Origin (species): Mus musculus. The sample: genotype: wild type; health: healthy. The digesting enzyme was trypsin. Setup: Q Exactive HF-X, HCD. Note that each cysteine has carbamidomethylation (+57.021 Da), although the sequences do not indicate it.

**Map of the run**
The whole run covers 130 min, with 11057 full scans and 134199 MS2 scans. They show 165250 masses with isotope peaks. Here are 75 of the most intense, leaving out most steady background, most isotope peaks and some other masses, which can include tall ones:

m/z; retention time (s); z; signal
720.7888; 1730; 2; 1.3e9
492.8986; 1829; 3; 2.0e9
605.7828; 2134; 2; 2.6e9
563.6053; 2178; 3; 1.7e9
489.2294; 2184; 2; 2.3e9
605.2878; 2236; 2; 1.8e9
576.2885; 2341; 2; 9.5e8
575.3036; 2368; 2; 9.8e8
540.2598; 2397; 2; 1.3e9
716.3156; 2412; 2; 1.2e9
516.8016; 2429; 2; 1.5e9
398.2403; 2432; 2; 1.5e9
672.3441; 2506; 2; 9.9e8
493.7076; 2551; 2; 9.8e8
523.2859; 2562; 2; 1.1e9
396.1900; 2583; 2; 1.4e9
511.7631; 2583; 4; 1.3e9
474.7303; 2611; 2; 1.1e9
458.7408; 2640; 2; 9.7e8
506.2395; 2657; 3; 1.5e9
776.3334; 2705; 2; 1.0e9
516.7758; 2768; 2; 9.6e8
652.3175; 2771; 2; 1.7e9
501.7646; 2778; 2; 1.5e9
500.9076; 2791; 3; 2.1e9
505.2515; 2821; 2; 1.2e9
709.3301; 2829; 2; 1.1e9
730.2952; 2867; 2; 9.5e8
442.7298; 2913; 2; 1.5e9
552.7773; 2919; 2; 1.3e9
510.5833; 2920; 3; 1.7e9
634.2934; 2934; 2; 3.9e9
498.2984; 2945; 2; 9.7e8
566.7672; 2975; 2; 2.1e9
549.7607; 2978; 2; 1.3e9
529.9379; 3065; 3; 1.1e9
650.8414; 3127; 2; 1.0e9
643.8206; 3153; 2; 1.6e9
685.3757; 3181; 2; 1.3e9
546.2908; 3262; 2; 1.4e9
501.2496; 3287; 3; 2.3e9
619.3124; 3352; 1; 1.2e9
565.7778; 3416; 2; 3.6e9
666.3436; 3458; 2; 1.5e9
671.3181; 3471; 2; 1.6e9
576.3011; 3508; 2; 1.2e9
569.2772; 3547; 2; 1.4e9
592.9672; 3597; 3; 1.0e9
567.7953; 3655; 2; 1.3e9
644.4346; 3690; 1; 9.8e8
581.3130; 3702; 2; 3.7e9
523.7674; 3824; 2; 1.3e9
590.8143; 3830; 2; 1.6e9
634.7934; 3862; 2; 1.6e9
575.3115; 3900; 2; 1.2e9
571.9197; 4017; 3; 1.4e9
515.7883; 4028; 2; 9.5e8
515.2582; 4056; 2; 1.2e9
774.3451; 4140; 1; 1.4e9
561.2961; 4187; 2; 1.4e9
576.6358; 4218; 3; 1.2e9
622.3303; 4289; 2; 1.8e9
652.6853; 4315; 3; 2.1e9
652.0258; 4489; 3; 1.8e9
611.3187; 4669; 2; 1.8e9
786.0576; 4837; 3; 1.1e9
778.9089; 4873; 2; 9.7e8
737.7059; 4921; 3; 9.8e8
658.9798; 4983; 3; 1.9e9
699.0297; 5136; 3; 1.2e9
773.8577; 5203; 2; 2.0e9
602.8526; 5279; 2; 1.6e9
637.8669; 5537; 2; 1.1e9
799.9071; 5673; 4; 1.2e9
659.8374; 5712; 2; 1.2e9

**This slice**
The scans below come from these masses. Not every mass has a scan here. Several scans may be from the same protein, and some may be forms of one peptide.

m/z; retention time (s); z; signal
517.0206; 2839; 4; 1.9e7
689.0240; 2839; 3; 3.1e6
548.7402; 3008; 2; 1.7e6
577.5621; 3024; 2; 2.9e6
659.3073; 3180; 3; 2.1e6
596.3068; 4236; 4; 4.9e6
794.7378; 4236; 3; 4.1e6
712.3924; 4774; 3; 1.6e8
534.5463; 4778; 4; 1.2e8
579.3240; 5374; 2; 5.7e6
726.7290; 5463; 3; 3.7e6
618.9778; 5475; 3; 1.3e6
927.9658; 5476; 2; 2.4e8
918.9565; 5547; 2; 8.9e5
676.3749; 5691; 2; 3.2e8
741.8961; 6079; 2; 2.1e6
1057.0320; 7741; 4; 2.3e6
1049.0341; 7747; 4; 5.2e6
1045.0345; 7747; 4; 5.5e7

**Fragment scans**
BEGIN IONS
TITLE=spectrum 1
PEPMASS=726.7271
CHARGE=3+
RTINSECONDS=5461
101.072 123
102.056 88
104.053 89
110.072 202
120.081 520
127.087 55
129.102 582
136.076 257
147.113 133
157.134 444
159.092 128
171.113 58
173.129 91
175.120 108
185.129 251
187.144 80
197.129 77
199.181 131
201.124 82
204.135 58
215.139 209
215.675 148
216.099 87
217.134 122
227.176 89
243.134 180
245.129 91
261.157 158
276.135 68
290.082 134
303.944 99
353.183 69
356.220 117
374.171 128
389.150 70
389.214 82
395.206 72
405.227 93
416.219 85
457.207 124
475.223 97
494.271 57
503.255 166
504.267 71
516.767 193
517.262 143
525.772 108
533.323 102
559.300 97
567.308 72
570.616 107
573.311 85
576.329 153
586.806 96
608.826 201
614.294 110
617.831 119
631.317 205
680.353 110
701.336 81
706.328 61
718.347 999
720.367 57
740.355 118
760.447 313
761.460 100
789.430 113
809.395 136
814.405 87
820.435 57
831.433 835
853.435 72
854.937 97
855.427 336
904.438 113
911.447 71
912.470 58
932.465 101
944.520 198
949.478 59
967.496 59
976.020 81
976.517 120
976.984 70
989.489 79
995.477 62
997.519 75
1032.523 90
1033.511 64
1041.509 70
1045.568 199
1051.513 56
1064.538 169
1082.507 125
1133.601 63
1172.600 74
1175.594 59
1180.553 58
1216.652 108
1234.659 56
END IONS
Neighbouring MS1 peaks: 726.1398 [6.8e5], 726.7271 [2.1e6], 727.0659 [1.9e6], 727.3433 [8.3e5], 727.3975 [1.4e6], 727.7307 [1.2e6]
Fragment matches:
147.113 → y1 +K
204.135 → y2 +G
261.157 → y3 +G
389.214 → y4 +Q
503.255 → y5 +N
631.317 → y6 +Q
718.347 → y7 +S
831.433 → y8 +L
416.219 → y8(2+)
944.520 → y9 +L
1045.568 → y10 +T
997.519 → y18(2+)
185.129 → b2 +AL
760.447 → b7
1133.601 → b10 +PFE
567.308 → b10(2+)
1234.659 → b11 +T
617.831 → b11(2+)
129.102 → y1-H2O
614.294 → y6-NH3
814.405 → y8-NH3
494.271 → b9-NH3(2+)
1216.652 → b11-H2O
608.826 → b11-H2O(2+)
157.134 → a2
173.129 → int(LS-CO)
187.144 → int(TL-CO)
197.129 → int(TL-H2O)
199.181 → int(LL-CO)
201.124 → int(LS)
215.139 → int(TL)
216.099 → int(SQ)
217.134 → int(PF-CO)
227.176 → int(LL)
245.129 → int(PF)
374.171 → int(PFE)
405.227 → int(LPGH)
475.223 → int(PFET)
576.329 → int(PGHLK(carb))
101.072 → imm Q
102.056 → imm E
110.072 → imm H
120.081 → imm F
Best hit: ALPGHLK(carb)PFETLLSQNQGGK
Match probability: 0.85
Source protein: Glutathione S-transferase P 1 (Gstp1, P19157) (or a close relative)

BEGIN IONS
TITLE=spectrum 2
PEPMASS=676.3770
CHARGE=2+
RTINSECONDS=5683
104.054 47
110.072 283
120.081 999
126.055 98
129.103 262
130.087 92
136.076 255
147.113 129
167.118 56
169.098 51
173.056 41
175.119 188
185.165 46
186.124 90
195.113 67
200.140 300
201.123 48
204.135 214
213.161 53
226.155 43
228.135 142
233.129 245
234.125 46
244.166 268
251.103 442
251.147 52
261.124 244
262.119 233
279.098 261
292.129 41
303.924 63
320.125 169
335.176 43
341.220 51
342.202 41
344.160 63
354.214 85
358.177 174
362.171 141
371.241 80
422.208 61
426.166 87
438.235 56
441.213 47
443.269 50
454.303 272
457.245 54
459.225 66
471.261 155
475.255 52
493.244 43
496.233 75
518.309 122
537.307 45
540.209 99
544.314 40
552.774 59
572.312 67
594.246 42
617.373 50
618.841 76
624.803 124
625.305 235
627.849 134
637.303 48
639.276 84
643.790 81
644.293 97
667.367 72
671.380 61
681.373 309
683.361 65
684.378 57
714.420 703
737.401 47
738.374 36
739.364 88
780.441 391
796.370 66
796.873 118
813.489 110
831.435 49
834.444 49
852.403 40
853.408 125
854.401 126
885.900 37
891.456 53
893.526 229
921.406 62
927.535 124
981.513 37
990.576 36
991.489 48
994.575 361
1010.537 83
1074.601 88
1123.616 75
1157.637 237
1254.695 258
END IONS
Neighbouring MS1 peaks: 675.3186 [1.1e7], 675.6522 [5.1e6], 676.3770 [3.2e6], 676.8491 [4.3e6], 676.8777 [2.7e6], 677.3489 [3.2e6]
Fragment matches:
175.119 → y1 +R
371.241 → y3 +PV
518.309 → y4 +F
681.373 → y5 +Y
780.441 → y6 +V
893.526 → y7 +I
994.575 → y8 +T
1157.637 → y9 +Y
1254.695 → y10 +P
627.849 → y10(2+)
195.113 → b2 +PP
358.177 → b3 +Y
459.225 → b4 +T
572.312 → b5 +I
671.380 → b6 +V
834.444 → b7 +Y
981.513 → b8 +F
354.214 → y3-NH3
618.841 → y10-H2O(2+)
441.213 → b4-H2O
167.118 → a2
544.314 → a5
667.367 → precursor-H2O(2+)
344.160 → int(PYT-H2O)
362.171 → int(PYT)
475.255 → int(PYTI)
120.081 → imm F
136.076 → imm Y
Best hit: PPYTIVYFPVR
Match probability: 0.99
Source protein: Glutathione S-transferase P 1 (Gstp1, P19157)
Probable second peptide in the scan: DYFNVPYPLPK/2 at m/z 676.85, with y1 147.113, y2 244.166, b2 279.098, b3 426.166, y4 454.303, b4 540.209, b5 639.276, y6 714.420, y7 813.489, y8 927.535, y9 1074.601

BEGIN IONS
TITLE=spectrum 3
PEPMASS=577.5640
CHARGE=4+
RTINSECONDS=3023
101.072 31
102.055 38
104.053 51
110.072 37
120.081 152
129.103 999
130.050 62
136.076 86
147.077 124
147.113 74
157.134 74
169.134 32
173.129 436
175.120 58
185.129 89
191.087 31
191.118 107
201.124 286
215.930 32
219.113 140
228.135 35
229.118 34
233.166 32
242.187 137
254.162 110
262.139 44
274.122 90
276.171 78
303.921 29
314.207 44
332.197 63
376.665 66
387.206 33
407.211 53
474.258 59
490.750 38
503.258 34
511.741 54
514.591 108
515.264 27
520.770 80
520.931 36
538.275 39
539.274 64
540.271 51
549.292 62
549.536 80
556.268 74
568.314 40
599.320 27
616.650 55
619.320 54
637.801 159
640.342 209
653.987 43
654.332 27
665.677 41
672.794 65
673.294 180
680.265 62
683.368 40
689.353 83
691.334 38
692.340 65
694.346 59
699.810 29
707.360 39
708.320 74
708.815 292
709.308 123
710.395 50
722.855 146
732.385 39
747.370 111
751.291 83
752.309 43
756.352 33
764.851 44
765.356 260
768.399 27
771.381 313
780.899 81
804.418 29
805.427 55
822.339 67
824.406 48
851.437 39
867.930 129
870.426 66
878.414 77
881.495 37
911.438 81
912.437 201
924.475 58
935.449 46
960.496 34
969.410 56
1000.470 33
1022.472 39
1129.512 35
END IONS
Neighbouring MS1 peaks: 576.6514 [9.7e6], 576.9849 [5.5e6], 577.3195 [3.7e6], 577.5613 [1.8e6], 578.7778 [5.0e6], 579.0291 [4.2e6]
Fragment matches:
147.077 → y1 +Q
332.197 → y3 +GK
503.258 → y5 +GN
599.320 → y11(2+)
780.899 → y14(2+) +PEH
520.931 → y14(3+)
824.406 → y15(2+) +S
867.930 → y16(2+) +S
924.475 → y17(2+) +L
616.650 → y17(3+)
665.677 → y18(3+) +F
689.353 → y19(3+) +A
549.292 → y20(4+) +K
242.187 → b2 +IK
130.050 → y1-NH3
101.072 → imm Q
102.055 → imm E
110.072 → imm H
120.081 → imm F
Best hit: IKAFLSSPEHVNRPIN(deam)GNGKQ
Match probability: 0.70
Not ruled out: IKAFLSSPEHVN(deam)RPINGNGKQ (0.10); IKAFLSSPEHVNRPINGN(deam)GKQ (0.05)
Too few site-determining ions to place the modification firmly.
Source protein: Glutathione S-transferase P 1 (Gstp1, P19157) (or a close relative)

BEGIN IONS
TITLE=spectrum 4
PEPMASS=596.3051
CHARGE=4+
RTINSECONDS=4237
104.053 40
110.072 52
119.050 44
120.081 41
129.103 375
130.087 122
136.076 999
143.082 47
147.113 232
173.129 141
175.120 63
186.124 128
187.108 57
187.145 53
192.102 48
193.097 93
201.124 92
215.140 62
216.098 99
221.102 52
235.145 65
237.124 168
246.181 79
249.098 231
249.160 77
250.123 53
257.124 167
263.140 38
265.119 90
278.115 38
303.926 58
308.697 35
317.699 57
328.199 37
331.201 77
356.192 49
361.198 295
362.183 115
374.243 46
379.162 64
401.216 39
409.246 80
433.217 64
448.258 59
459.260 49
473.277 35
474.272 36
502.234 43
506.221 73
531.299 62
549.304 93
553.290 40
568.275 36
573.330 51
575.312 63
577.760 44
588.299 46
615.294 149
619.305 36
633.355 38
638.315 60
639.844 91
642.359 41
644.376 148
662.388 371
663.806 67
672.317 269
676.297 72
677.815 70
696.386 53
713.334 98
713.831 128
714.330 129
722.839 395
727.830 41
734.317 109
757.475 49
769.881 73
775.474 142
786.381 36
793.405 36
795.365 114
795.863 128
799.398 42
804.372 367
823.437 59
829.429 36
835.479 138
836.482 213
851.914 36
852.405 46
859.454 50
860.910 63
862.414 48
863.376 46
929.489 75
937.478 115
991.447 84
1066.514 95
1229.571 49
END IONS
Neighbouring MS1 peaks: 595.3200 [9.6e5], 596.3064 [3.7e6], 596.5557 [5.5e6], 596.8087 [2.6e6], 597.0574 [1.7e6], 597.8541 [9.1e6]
Fragment matches:
147.113 → y1 +K
246.181 → y2 +V
409.246 → y3 +Y
638.315 → y5 +ND
823.437 → y7 +GK
937.478 → y8 +N
1066.514 → y9 +E
1229.571 → y10 +Y
615.294 → y10(2+)
672.317 → y11(2+) +N
722.839 → y12(2+) +T
804.372 → y13(2+) +Y
860.910 → y14(2+) +I
186.124 → b2 +GK
448.258 → b4 +YV
549.304 → b5 +T
662.388 → b6 +L
775.474 → b7 +I
129.103 → y1-H2O
130.087 → y1-NH3
663.806 → y11-NH3(2+)
713.831 → y12-H2O(2+)
714.330 → y12-NH3(2+)
795.365 → y13-H2O(2+)
795.863 → y13-NH3(2+)
851.914 → y14-H2O(2+)
852.405 → y14-NH3(2+)
531.299 → b5-H2O
644.376 → b6-H2O
173.129 → int(VT-CO)
187.145 → int(TL-CO)
201.124 → int(VT)
215.140 → int(TL)
216.098 → int(TN)
235.145 → int(YV-CO)
237.124 → int(YT-CO)
263.140 → int(YV)
265.119 → int(YT)
278.115 → int(NY)
379.162 → int(YTN)
136.076 → imm Y
Best hit: GKYVTLIYTNYENGKNDYVK
Match probability: 0.99
Source protein: Glutathione S-transferase P 1 (Gstp1, P19157)

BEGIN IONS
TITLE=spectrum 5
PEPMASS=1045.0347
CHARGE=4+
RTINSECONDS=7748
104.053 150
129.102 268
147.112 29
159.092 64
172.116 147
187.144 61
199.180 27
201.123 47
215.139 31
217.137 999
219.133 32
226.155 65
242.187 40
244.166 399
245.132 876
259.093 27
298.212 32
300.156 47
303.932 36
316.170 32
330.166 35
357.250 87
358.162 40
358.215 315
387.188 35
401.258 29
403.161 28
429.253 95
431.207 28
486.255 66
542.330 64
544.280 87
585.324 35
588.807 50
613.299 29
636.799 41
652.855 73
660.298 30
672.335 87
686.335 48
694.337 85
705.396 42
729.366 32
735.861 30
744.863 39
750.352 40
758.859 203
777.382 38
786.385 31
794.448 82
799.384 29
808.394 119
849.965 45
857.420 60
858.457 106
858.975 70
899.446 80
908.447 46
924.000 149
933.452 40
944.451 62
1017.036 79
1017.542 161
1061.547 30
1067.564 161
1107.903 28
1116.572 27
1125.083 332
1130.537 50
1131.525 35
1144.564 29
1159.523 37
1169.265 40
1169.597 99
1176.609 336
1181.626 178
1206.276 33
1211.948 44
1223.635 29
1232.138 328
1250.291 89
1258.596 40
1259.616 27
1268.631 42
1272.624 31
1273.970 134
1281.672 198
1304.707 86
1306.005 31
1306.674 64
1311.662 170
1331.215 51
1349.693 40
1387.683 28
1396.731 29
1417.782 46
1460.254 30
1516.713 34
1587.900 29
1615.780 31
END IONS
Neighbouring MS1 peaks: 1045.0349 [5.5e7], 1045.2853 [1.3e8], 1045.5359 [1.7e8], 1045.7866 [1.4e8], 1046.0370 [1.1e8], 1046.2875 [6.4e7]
Fragment matches:
147.112 → y1 +K
244.166 → y2 +P
357.250 → y3 +L
542.330 → y5 +GQ
705.396 → y6 +Y
1176.609 → y10
588.807 → y10(2+)
1304.707 → y11 +K
652.855 → y11(2+)
1417.782 → y12 +L
1587.900 → y14 +GL
794.448 → y14(2+)
924.000 → y16(2+) +MQ
1017.036 → y17(2+) +W
1067.564 → y18(2+) +T
1125.083 → y19(2+) +D
1181.626 → y20(2+) +I
1232.138 → y21(2+) +T
1281.672 → y22(2+) +V
1331.215 → y23(2+) +V
1460.254 → y25(2+) +EE
1169.265 → y30(3+)
1211.948 → y31(3+) +Q
1250.291 → y32(3+) +D
1273.970 → y33(3+) +A
1311.662 → y34(3+) +L
245.132 → b2 +ML
358.215 → b3 +L
429.253 → b4 +A
544.280 → b5 +D
672.335 → b6 +Q
729.366 → b7 +G
857.420 → b8 +Q
944.451 → b9 +S
1130.537 → b10 +W
1387.683 → b12 +KE
694.337 → b12(2+)
1516.713 → b13 +E
758.859 → b13(2+)
1615.780 → b14 +V
808.394 → b14(2+)
908.447 → b16(2+) +VT
129.102 → y1-H2O
226.155 → y2-H2O
1061.547 → y9-H2O
849.965 → y15-NH3(2+)
1116.572 → y19-NH3(2+)
1223.635 → y21-NH3(2+)
750.352 → b13-NH3(2+)
799.384 → b14-H2O(2+)
899.446 → b16-H2O(2+)
217.137 → a2
401.258 → a4
187.144 → int(TI-CO)
201.123 → int(VT)
215.139 → int(TI)
242.187 → int(LK)
259.093 → int(EE)
298.212 → int(LLA)
300.156 → int(LAD)
330.166 → int(TID)
358.162 → int(EEV)
387.188 → int(KEE)
403.161 → int(DTW)
486.255 → int(KEEV)
104.053 → imm M
159.092 → imm W
1017.542 → y17(2+) isotope
1169.597 → y30(3+) isotope
Best hit: MLLADQGQSWKEEVVTIDTWMQGLLKPTCLYGQLPK
Match probability: 0.99
Source protein: Glutathione S-transferase P 1 (Gstp1, P19157) (or a close relative)

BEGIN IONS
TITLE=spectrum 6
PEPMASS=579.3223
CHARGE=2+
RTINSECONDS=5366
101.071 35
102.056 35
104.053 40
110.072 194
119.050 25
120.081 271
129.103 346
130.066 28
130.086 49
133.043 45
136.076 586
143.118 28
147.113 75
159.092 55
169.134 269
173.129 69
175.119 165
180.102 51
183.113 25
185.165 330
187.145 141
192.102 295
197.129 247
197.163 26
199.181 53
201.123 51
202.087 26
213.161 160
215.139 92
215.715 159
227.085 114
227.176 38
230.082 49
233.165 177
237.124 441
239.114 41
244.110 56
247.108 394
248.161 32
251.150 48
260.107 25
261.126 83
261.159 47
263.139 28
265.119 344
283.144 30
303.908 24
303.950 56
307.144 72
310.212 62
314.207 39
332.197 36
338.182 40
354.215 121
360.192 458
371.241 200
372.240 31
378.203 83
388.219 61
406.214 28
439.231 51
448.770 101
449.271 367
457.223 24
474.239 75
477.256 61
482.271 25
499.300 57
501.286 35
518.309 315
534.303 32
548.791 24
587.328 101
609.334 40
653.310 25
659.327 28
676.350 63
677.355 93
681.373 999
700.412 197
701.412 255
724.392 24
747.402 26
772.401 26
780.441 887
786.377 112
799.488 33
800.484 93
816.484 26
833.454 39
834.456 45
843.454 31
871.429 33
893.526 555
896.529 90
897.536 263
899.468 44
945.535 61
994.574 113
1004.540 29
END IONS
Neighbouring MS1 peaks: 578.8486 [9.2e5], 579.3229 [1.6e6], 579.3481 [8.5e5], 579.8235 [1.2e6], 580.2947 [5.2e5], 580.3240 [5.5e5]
Compared with scan 2, this peptide measures about 194.11 Da lighter. The peaks in common include that scan's y1, y3, y4, y5, y6, y7 and y8. Shifted by that mass: scan 2's b4 to 265.119 (b2 here), b5 to 378.203 (b3 here).
Fragment matches:
175.119 → y1 +R
371.241 → y3 +PV
518.309 → y4 +F
681.373 → y5 +Y
780.441 → y6 +V
893.526 → y7 +I
994.574 → y8 +T
265.119 → b2 +YT
378.203 → b3 +I
354.215 → y3-NH3
501.286 → y4-NH3
247.108 → b2-H2O
360.192 → b3-H2O
237.124 → a2
169.134 → int(PV-CO)
185.165 → int(IV-CO)
187.145 → int(TI-CO)
197.129 → int(PV)
213.161 → int(IV)
215.139 → int(TI)
263.139 → int(VY)
314.207 → int(TIV)
120.081 → imm F
136.076 → imm Y
Best hit: YTIVYFPVR
Match probability: 0.99
Source protein: Glutathione S-transferase P 1 (Gstp1, P19157)

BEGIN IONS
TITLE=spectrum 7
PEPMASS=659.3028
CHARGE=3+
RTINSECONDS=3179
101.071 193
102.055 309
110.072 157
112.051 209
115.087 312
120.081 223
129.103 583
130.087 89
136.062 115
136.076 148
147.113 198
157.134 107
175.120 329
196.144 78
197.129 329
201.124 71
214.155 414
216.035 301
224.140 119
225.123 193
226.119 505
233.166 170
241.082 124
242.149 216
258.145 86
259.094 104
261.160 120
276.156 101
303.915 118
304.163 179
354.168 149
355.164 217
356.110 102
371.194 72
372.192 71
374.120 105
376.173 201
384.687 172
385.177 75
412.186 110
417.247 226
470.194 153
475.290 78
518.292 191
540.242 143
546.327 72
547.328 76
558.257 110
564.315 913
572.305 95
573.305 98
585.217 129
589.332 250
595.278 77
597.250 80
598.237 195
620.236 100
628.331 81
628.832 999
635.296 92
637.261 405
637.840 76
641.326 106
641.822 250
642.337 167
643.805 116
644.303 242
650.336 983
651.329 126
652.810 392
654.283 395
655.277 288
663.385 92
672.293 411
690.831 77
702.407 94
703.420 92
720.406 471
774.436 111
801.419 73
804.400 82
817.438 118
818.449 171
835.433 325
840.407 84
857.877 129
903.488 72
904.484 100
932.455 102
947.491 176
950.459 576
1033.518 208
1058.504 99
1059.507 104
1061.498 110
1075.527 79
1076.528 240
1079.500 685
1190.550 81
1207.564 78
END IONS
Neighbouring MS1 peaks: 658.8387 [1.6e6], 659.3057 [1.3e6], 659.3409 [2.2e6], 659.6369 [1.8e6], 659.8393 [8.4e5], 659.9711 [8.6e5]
Fragment matches:
175.120 → y1 +R
304.163 → y2 +E
417.247 → y3 +I
564.315 → y4 +F
663.385 → y5 +V
720.406 → y6 +G
835.433 → y7 +D
950.459 → y8 +D
1079.500 → y9 +E
1207.564 → y10 +Q
652.810 → y11(2+) +P
558.257 → b5
672.293 → b6 +N
385.177 → b7(2+) +P
932.455 → y8-H2O
1061.498 → y9-H2O
595.278 → y10-H2O(2+)
643.805 → y11-H2O(2+)
644.303 → y11-NH3(2+)
412.186 → b4-H2O
540.242 → b5-H2O
654.283 → b6-H2O
655.277 → b6-NH3
376.173 → b7-H2O(2+)
620.236 → b11-NH3(2+)
102.055 → a1
355.164 → int(PQE)
585.217 → int(PQEDD)
101.071 → imm Q
120.081 → imm F
Best hit: EGKDQNPQEDDGVFIER
Match probability: 0.99
Source protein: E3 ubiquitin-protein ligase TRIM56 (Trim56, Q80VI1)

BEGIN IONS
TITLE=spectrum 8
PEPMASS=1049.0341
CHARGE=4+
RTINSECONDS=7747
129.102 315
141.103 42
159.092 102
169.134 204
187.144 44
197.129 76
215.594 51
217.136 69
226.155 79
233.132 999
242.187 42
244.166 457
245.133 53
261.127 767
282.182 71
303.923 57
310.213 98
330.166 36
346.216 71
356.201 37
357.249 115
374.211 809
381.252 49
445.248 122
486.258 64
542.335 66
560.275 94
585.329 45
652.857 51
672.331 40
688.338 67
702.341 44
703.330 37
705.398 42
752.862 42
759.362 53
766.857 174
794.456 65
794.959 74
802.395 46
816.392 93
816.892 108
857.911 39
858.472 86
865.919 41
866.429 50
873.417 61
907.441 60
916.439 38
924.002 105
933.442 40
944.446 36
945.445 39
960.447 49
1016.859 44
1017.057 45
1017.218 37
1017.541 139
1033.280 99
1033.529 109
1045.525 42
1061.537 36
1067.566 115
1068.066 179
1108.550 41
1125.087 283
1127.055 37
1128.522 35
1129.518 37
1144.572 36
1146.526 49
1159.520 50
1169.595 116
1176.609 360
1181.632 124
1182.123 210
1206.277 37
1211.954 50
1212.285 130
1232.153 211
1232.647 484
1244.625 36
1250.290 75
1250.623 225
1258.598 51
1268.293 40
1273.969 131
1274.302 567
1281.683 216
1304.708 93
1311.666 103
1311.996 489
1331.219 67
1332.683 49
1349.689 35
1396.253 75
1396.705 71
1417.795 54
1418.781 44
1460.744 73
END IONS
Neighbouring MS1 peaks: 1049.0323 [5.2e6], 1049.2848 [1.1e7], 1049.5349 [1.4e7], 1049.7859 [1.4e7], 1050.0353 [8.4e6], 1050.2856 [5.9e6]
Relative to scan 5, the neutral mass is about 16.00 Da heavier. Recurring here: scan 5's y20(2+), y21(2+), y22(2+), y23(2+), y31(3+), y32(3+), y33(3+) and y34(3+). Shifted by that mass: scan 5's b2 to 261.127, b3 to 374.211, b4 to 445.248, b5 to 560.275, b6 to 688.338.
Fragment matches:
244.166 → y2 +PK
357.249 → y3 +L
542.335 → y5 +GQ
705.398 → y6 +Y
1176.609 → y10
1304.708 → y11 +K
652.857 → y11(2+)
1417.795 → y12 +L
794.456 → y14(2+) +GL
858.472 → y15(2+) +Q
924.002 → y16(2+) +M
1017.057 → y17(2+) +W
1067.566 → y18(2+) +T
1125.087 → y19(2+) +D
1181.632 → y20(2+) +I
1232.153 → y21(2+) +T
1281.683 → y22(2+) +V
1331.219 → y23(2+) +V
1211.954 → y31(3+)
1250.290 → y32(3+) +D
1273.969 → y33(3+) +A
1311.666 → y34(3+) +L
261.127 → b2 +M(ox)L
374.211 → b3 +L
445.248 → b4 +A
560.275 → b5 +D
688.338 → b6 +Q
873.417 → b8 +GQ
960.447 → b9 +S
1146.526 → b10 +W
702.341 → b12(2+) +KE
766.857 → b13(2+) +E
816.392 → b14(2+) +V
865.919 → b15(2+) +V
916.439 → b16(2+) +T
1349.689 → b35(3+)
129.102 → y1-H2O
226.155 → y2-H2O
1061.537 → y9-H2O
197.129 → b2-CH4SO
310.213 → b3-CH4SO
356.201 → b3-H2O
381.252 → b4-CH4SO
1128.522 → b10-H2O
1129.518 → b10-NH3
907.441 → b16-H2O(2+)
233.132 → a2
346.216 → a3
242.187 → int(LK)
330.166 → int(TID)
486.258 → int(KEEV)
159.092 → imm W
794.959 → y14(2+) isotope
816.892 → b14(2+) isotope
1068.066 → y18(2+) isotope
1212.285 → y31(3+) isotope
1232.647 → y21(2+) isotope
1250.623 → y32(3+) isotope
1274.302 → y33(3+) isotope
Best hit: M(ox)LLADQGQSWKEEVVTIDTWMQGLLKPTCLYGQLPK
Match probability: 0.99
Source protein: Glutathione S-transferase P 1 (Gstp1, P19157) (or a close relative)

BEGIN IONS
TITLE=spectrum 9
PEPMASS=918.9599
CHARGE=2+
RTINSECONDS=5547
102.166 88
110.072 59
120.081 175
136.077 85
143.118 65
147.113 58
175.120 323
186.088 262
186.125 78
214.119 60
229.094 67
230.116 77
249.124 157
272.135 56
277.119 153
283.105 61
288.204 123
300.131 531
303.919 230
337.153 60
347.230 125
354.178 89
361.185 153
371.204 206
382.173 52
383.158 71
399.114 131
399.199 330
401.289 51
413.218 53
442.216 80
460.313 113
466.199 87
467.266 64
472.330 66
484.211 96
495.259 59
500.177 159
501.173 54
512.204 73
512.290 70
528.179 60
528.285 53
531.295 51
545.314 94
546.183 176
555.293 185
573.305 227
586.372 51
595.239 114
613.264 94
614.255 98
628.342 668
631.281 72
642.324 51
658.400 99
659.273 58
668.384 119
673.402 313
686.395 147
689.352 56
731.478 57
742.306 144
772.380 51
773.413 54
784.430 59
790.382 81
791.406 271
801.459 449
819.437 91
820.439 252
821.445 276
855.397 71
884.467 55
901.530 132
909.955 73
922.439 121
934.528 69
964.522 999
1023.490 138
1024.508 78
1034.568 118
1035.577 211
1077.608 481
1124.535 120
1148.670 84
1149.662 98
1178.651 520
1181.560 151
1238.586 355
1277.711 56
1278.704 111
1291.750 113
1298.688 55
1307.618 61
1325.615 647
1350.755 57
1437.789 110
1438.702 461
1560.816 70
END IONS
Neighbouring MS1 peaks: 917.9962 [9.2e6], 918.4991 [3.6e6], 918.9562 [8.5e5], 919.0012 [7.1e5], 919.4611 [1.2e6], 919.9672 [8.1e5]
Fragment matches:
175.120 → y1 +R
288.204 → y2 +L
401.289 → y3 +I
472.330 → y4 +A
586.372 → y5 +N
673.402 → y6 +S
801.459 → y7 +Q
964.522 → y8 +Y
1077.608 → y9 +L
1178.651 → y10 +T
1291.750 → y11 +L
1560.816 → y14 +D(-h2o)GD
277.119 → b2 +FE
546.183 → b5 +D(-h2o)GD
659.273 → b6 +L
784.430 → y7-NH3
772.380 → y14-NH3(2+)
528.179 → b5-H2O
742.306 → b7-H2O
855.397 → b8-H2O
249.124 → a2
909.955 → precursor-H2O(2+)
383.158 → int(D(-h2o)GDL)
399.114 → int(ED(-h2o)GD)
120.081 → imm F
136.077 → imm Y
Best hit: FED(-h2o)GDLTLYQSNAILR
Match probability: 0.45
Not ruled out: FEDGD(-h2o)LTLYQSNAILR (0.45)
Too few site-determining ions to place the modification firmly.
Source protein: Glutathione S-transferase P 1 (Gstp1, P19157) (or a close relative)

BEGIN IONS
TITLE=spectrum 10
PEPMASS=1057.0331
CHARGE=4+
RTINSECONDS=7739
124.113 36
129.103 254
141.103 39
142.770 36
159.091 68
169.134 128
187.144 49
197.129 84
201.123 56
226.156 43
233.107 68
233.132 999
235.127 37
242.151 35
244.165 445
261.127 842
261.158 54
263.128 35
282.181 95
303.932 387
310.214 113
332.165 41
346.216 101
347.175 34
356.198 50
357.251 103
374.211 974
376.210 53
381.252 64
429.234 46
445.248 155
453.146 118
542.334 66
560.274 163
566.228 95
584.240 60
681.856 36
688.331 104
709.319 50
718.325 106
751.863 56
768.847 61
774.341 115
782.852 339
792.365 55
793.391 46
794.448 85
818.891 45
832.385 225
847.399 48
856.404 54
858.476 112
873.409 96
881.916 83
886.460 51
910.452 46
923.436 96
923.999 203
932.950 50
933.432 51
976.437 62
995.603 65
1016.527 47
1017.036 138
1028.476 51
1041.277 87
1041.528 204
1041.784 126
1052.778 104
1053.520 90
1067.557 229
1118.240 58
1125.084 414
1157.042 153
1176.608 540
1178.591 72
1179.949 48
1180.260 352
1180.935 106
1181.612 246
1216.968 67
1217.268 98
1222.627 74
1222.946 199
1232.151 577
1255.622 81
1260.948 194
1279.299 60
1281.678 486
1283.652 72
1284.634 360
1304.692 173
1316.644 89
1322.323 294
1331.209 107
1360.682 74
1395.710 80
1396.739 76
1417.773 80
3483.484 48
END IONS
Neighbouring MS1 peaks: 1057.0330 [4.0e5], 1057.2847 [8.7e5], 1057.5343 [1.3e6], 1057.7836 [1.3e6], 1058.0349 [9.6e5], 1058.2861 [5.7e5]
Relative to scan 8, this peptide measures about 32.00 Da heavier. The peaks in common include that scan's y16(2+), y17(2+), y18(2+), y19(2+), y20(2+), y21(2+), y22(2+) and y23(2+). Moved by the same mass, divided by the ion's charge: that scan's b12(2+) to 718.325, b13(2+) to 782.852, b14(2+) to 832.385, b15(2+) to 881.916, y31(3+) to 1222.627.
Fragment matches:
244.165 → y2 +PK
357.251 → y3 +L
542.334 → y5 +GQ
1176.608 → y10
1304.692 → y11 +K
1417.773 → y12 +L
794.448 → y14(2+) +GL
858.476 → y15(2+) +Q
923.999 → y16(2+) +M
1017.036 → y17(2+) +W
1067.557 → y18(2+) +T
1125.084 → y19(2+) +D
1181.612 → y20(2+) +I
1232.151 → y21(2+) +T
1281.678 → y22(2+) +V
1331.209 → y23(2+) +V
1395.710 → y24(2+) +E
1016.527 → y26(3+) +KE
1118.240 → y28(3+) +SW(diox)
1179.949 → y30(3+) +GQ
1222.627 → y31(3+) +Q
1260.948 → y32(3+) +D
1284.634 → y33(3+) +A
1322.323 → y34(3+) +L
261.127 → b2 +M(ox)L
374.211 → b3 +L
445.248 → b4 +A
560.274 → b5 +D
688.331 → b6 +Q
873.409 → b8 +GQ
718.325 → b12(2+)
782.852 → b13(2+) +E
832.385 → b14(2+) +V
881.916 → b15(2+) +V
129.103 → y1-H2O
226.156 → y2-H2O
197.129 → b2-CH4SO
310.214 → b3-CH4SO
356.198 → b3-H2O
381.252 → b4-CH4SO
856.404 → b8-NH3
709.319 → b12-H2O(2+)
774.341 → b13-NH3(2+)
923.436 → b16-H2O(2+)
233.132 → a2
346.216 → a3
1052.778 → precursor-NH3(4+)
201.123 → int(VT)
242.151 → int(QL)
429.234 → int(EVVT)
159.091 → imm W
Best hit: M(ox)LLADQGQSW(diox)KEEVVTIDTWMQGLLKPTCLYGQLPK
Match probability: 0.85
Source protein: Glutathione S-transferase P 1 (Gstp1, P19157) (or a close relative)

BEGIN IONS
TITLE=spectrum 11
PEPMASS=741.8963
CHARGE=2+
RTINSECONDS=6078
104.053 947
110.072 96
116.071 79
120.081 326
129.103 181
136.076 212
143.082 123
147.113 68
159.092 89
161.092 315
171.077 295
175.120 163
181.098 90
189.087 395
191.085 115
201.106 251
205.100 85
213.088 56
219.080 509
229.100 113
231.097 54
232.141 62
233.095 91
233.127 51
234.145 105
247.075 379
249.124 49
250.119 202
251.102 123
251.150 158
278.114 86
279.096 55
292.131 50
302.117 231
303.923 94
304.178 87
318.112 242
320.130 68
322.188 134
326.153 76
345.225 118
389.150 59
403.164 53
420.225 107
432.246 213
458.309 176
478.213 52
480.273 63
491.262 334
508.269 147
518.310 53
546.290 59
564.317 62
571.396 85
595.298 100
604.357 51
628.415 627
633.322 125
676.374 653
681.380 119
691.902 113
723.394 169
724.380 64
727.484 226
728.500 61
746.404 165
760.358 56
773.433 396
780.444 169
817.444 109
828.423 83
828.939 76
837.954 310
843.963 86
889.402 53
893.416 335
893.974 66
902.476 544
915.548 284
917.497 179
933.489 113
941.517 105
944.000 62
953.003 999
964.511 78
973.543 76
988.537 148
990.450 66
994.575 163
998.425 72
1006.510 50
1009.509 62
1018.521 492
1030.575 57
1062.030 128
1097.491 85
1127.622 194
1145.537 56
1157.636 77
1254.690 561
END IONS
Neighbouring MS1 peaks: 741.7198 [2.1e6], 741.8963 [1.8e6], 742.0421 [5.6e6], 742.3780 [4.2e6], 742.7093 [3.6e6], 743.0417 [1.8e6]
Compared with scan 2, this peptide measures about 131.04 Da heavier. Shared peaks include scan 2's y1, y4, y5, y6, y8, y9 and y10. Shifted by that mass: scan 2's b2 to 326.153 (b3 here).
Fragment matches:
175.120 → y1 +R
518.310 → y4 +FPV
681.380 → y5 +Y
780.444 → y6 +V
994.575 → y8 +TI
1157.636 → y9 +Y
1254.690 → y10 +P
676.374 → y11(2+) +P
229.100 → b2 +MP
326.153 → b3 +P
201.106 → a2
104.053 → imm M
120.081 → imm F
136.076 → imm Y
Best hit: MPPYTIVYFPVR
Match probability: 0.99
Source protein: Glutathione S-transferase P 1 (Gstp1, P19157)
Probable second peptide in the scan: TSMTEEYRVPDGMVGLIIGR/3 at m/z 742.04, with b2 189.087, y2 232.141, b3 320.130, y3 345.225, y4 458.309, y5 571.396, y6 628.415, y7 727.484, y9 915.548, b8 998.425, y10 1030.575, b9 1097.491, y11 1127.622

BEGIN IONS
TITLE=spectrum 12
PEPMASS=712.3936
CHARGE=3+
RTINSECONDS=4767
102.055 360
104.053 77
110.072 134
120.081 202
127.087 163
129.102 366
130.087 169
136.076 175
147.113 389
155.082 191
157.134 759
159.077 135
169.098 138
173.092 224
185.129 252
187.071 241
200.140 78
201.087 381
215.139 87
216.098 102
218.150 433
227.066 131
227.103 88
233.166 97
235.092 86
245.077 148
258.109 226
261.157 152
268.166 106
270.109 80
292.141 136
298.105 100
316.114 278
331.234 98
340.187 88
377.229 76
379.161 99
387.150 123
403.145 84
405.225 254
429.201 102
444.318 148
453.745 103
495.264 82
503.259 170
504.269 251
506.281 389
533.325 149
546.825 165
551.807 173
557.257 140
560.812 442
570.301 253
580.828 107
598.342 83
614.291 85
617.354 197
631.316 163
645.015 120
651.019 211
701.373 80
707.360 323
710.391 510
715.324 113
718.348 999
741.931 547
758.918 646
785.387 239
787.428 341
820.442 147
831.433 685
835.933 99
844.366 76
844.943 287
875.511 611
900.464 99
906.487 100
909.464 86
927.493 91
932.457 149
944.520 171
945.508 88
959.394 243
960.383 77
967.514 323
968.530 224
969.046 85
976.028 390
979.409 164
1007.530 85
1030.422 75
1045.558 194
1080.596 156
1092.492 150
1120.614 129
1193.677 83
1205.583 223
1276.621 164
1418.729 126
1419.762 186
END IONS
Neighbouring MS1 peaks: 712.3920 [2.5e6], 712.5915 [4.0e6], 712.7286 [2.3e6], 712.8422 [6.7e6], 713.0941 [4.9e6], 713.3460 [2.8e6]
Compared with scan 1, the neutral mass is about 43.00 Da lighter. The peaks in common include that scan's y1, y3, y5, y6, y7, y8, y9 and y10. Shifted by that mass, divided by the ion's charge: scan 1's y18(2+) to 976.028.
Fragment matches:
147.113 → y1 +K
261.157 → y3 +GG
503.259 → y5 +NQ
631.316 → y6 +Q
718.348 → y7 +S
831.433 → y8 +L
944.520 → y9 +L
1045.558 → y10 +T
1418.729 → y13 +PFE
927.493 → y17(2+)
976.028 → y18(2+) +P
651.019 → y18(3+)
185.129 → b2 +AL
129.102 → y1-H2O
130.087 → y1-NH3
614.291 → y6-NH3
967.514 → y18-NH3(2+)
157.134 → a2
268.166 → int(LPG)
292.141 → int(PGH)
405.225 → int(LPGH)
102.055 → imm E
110.072 → imm H
120.081 → imm F
Best hit: ALPGHLKPFETLLSQNQGGK
Match probability: 0.99
Source protein: Glutathione S-transferase P 1 (Gstp1, P19157) (or a close relative)

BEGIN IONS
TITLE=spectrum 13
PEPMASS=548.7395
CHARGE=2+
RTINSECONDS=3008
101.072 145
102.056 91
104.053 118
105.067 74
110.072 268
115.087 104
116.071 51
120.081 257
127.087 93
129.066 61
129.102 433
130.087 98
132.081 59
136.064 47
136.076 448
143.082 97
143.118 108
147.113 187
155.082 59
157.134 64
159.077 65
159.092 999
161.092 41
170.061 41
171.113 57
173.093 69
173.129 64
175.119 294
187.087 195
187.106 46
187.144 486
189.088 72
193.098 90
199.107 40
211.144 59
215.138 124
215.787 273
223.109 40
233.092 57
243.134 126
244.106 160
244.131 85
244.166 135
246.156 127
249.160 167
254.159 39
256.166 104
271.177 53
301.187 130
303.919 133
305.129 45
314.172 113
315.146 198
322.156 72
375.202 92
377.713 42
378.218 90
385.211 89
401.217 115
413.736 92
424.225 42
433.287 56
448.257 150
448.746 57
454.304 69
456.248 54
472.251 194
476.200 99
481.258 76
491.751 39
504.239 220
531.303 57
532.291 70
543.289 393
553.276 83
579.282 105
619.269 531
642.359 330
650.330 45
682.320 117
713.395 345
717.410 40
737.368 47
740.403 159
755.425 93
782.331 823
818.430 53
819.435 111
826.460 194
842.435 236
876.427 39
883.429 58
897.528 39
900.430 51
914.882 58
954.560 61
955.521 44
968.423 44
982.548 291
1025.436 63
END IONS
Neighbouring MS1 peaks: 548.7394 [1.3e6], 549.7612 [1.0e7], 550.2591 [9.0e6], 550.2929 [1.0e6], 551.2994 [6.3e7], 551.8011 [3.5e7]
Fragment matches:
175.119 → y1 +R
246.156 → y2 +A
375.202 → y3 +E
504.239 → y4 +E
619.269 → y5 +D
782.331 → y6 +Y
968.423 → y7 +W
1025.436 → y8 +G
129.066 → b2 +AG
315.146 → b3 +W
476.200 → y7-NH3(2+)
101.072 → a2
102.056 → imm E
136.076 → imm Y
159.092 → imm W
Best hit: AGWYDEEAR
Match probability: 0.99
Source protein: E3 ubiquitin-protein ligase TRIM56 (Trim56, Q80VI1)

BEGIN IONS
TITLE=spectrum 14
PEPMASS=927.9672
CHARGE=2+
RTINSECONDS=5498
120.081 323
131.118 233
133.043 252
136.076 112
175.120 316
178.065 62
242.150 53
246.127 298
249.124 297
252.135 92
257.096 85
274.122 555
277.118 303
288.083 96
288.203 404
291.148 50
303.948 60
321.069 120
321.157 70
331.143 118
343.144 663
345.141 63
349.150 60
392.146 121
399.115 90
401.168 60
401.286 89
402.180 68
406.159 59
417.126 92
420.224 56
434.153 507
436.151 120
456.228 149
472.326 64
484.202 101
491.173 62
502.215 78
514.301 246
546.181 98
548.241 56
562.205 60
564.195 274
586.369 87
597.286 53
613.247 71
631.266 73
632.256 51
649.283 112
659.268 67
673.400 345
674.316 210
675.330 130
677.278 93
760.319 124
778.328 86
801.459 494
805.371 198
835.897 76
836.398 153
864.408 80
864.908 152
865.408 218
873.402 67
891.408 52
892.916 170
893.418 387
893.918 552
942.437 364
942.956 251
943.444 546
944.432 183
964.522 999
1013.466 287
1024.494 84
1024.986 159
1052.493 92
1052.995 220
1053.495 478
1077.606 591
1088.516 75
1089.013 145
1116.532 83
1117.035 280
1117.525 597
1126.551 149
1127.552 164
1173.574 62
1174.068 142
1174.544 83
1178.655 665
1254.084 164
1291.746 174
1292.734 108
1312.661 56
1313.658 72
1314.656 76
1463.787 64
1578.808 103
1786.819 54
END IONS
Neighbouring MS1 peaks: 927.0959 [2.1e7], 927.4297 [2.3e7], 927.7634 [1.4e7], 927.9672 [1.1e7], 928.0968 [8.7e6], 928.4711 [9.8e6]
Fragment matches:
175.120 → y1 +R
288.203 → y2 +L
401.286 → y3 +I
472.326 → y4 +A
586.369 → y5 +N
673.400 → y6 +S
801.459 → y7 +Q
964.522 → y8 +Y
1077.606 → y9 +L
1178.655 → y10 +T
1291.746 → y11 +L
1463.787 → y13 +GD
1578.808 → y14 +D
277.118 → b2 +FE
392.146 → b3 +D
564.195 → b5 +GD
677.278 → b6 +L
778.328 → b7 +T
891.408 → b8 +L
546.181 → b5-H2O
659.268 → b6-H2O
760.319 → b7-H2O
873.402 → b8-H2O
249.124 → a2
649.283 → a6
288.083 → int(DGD)
401.168 → int(DGDL)
417.126 → int(EDGD)
120.081 → imm F
136.076 → imm Y
Best hit: FEDGDLTLYQSNAILR
Match probability: 0.99
Source protein: Glutathione S-transferase P 1 (Gstp1, P19157) (or a close relative)
Probable second peptide in the scan: ICCIGAGYVGGPTCSVIAHMCPEIR/3 at m/z 926.76, with b2 274.122, b3 434.153, y4 514.301, y6 805.371, y8 1013.466, y9 1126.551

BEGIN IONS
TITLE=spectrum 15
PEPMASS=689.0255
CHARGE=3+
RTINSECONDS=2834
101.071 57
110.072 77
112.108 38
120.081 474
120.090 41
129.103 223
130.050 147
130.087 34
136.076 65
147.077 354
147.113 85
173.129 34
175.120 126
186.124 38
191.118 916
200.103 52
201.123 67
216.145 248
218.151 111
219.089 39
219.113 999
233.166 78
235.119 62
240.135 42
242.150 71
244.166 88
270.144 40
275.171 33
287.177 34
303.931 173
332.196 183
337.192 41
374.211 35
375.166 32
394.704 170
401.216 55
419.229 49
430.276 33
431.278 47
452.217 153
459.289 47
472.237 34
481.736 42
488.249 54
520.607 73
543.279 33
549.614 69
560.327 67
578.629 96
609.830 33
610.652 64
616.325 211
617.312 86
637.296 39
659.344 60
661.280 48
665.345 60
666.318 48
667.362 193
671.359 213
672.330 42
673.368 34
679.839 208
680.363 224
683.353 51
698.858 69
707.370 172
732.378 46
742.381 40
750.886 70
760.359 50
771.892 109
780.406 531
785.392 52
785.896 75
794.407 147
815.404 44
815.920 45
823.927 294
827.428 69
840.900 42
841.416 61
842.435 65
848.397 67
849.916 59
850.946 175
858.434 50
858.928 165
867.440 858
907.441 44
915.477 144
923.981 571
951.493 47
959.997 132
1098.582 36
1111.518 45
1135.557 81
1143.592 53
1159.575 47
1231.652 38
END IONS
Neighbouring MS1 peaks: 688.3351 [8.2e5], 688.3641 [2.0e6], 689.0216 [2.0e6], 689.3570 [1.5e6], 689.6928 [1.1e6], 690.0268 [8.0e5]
Fragment matches:
147.077 → y1 +Q
275.171 → y2 +K
827.428 → y8
667.362 → y12(2+)
780.406 → y14(2+) +PE
823.927 → y15(2+) +S
578.629 → y16(3+) +S
923.981 → y17(2+) +L
616.325 → y17(3+)
665.345 → y18(3+) +F
219.113 → b2 +AF
332.196 → b3 +L
419.229 → b4 +S
867.440 → b16(2+)
959.997 → b18(2+) +GK
130.050 → y1-NH3
771.892 → y14-NH3(2+)
815.404 → y15-NH3(2+)
915.477 → y17-NH3(2+)
401.216 → b4-H2O
488.249 → b5-H2O
659.344 → b12-H2O(2+)
858.434 → b16-H2O(2+)
858.928 → b16-NH3(2+)
951.493 → b18-NH3(2+)
191.118 → a2
683.353 → precursor-NH3(3+)
173.129 → int(LS-CO)
186.124 → int(GK)
201.123 → int(LS)
101.071 → imm Q
110.072 → imm H
120.081 → imm F
Best hit: AFLSSPEHVNRPINGNGKQ
Match probability: 0.99
Source protein: Glutathione S-transferase P 1 (Gstp1, P19157) (or a close relative)

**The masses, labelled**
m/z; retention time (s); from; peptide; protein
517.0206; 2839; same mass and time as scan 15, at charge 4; AFLSSPEHVNRPINGNGKQ; Gstp1 (or a close relative)
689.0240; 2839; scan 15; AFLSSPEHVNRPINGNGKQ; Gstp1 (or a close relative)
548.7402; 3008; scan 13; AGWYDEEAR; Trim56
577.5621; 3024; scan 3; IKAFLSSPEHVNRPIN(deam)GNGKQ (site uncertain); Gstp1 (or a close relative)
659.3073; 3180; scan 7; EGKDQNPQEDDGVFIER; Trim56
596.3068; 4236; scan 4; GKYVTLIYTNYENGKNDYVK; Gstp1
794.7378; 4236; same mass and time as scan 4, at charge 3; GKYVTLIYTNYENGKNDYVK; Gstp1
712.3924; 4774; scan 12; ALPGHLKPFETLLSQNQGGK; Gstp1 (or a close relative)
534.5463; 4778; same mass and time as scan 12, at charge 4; ALPGHLKPFETLLSQNQGGK; Gstp1 (or a close relative)
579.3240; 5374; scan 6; YTIVYFPVR; Gstp1
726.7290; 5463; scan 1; ALPGHLK(carb)PFETLLSQNQGGK; Gstp1 (or a close relative)
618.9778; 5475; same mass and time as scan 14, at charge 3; FEDGDLTLYQSNAILR; Gstp1 (or a close relative)
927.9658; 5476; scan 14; FEDGDLTLYQSNAILR; Gstp1 (or a close relative)
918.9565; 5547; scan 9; FED(-h2o)GDLTLYQSNAILR (site uncertain); Gstp1 (or a close relative)
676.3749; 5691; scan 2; PPYTIVYFPVR; Gstp1
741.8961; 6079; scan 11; MPPYTIVYFPVR; Gstp1
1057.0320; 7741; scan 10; M(ox)LLADQGQSW(diox)KEEVVTIDTWMQGLLKPTCLYGQLPK; Gstp1 (or a close relative)
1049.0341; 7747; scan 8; M(ox)LLADQGQSWKEEVVTIDTWMQGLLKPTCLYGQLPK; Gstp1 (or a close relative)
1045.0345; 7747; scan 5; MLLADQGQSWKEEVVTIDTWMQGLLKPTCLYGQLPK; Gstp1 (or a close relative)

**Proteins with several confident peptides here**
- Scans 1, 2, 3, 4, 5, 6, 8, 9, 10, 11, 12, 14 and 15: 9 peptides of Glutathione S-transferase P 1 (Gstp1, P19157). These scans cover residues 1-12, 20-71, 102-141 and 190-210 of its 210 residues. 5 of the peptides could also come from a close relative.
- Scans 7 and 13: 2 peptides of E3 ubiquitin-protein ligase TRIM56 (Trim56, Q80VI1). These scans cover residues 154-162 and 416-432 of its 734 residues.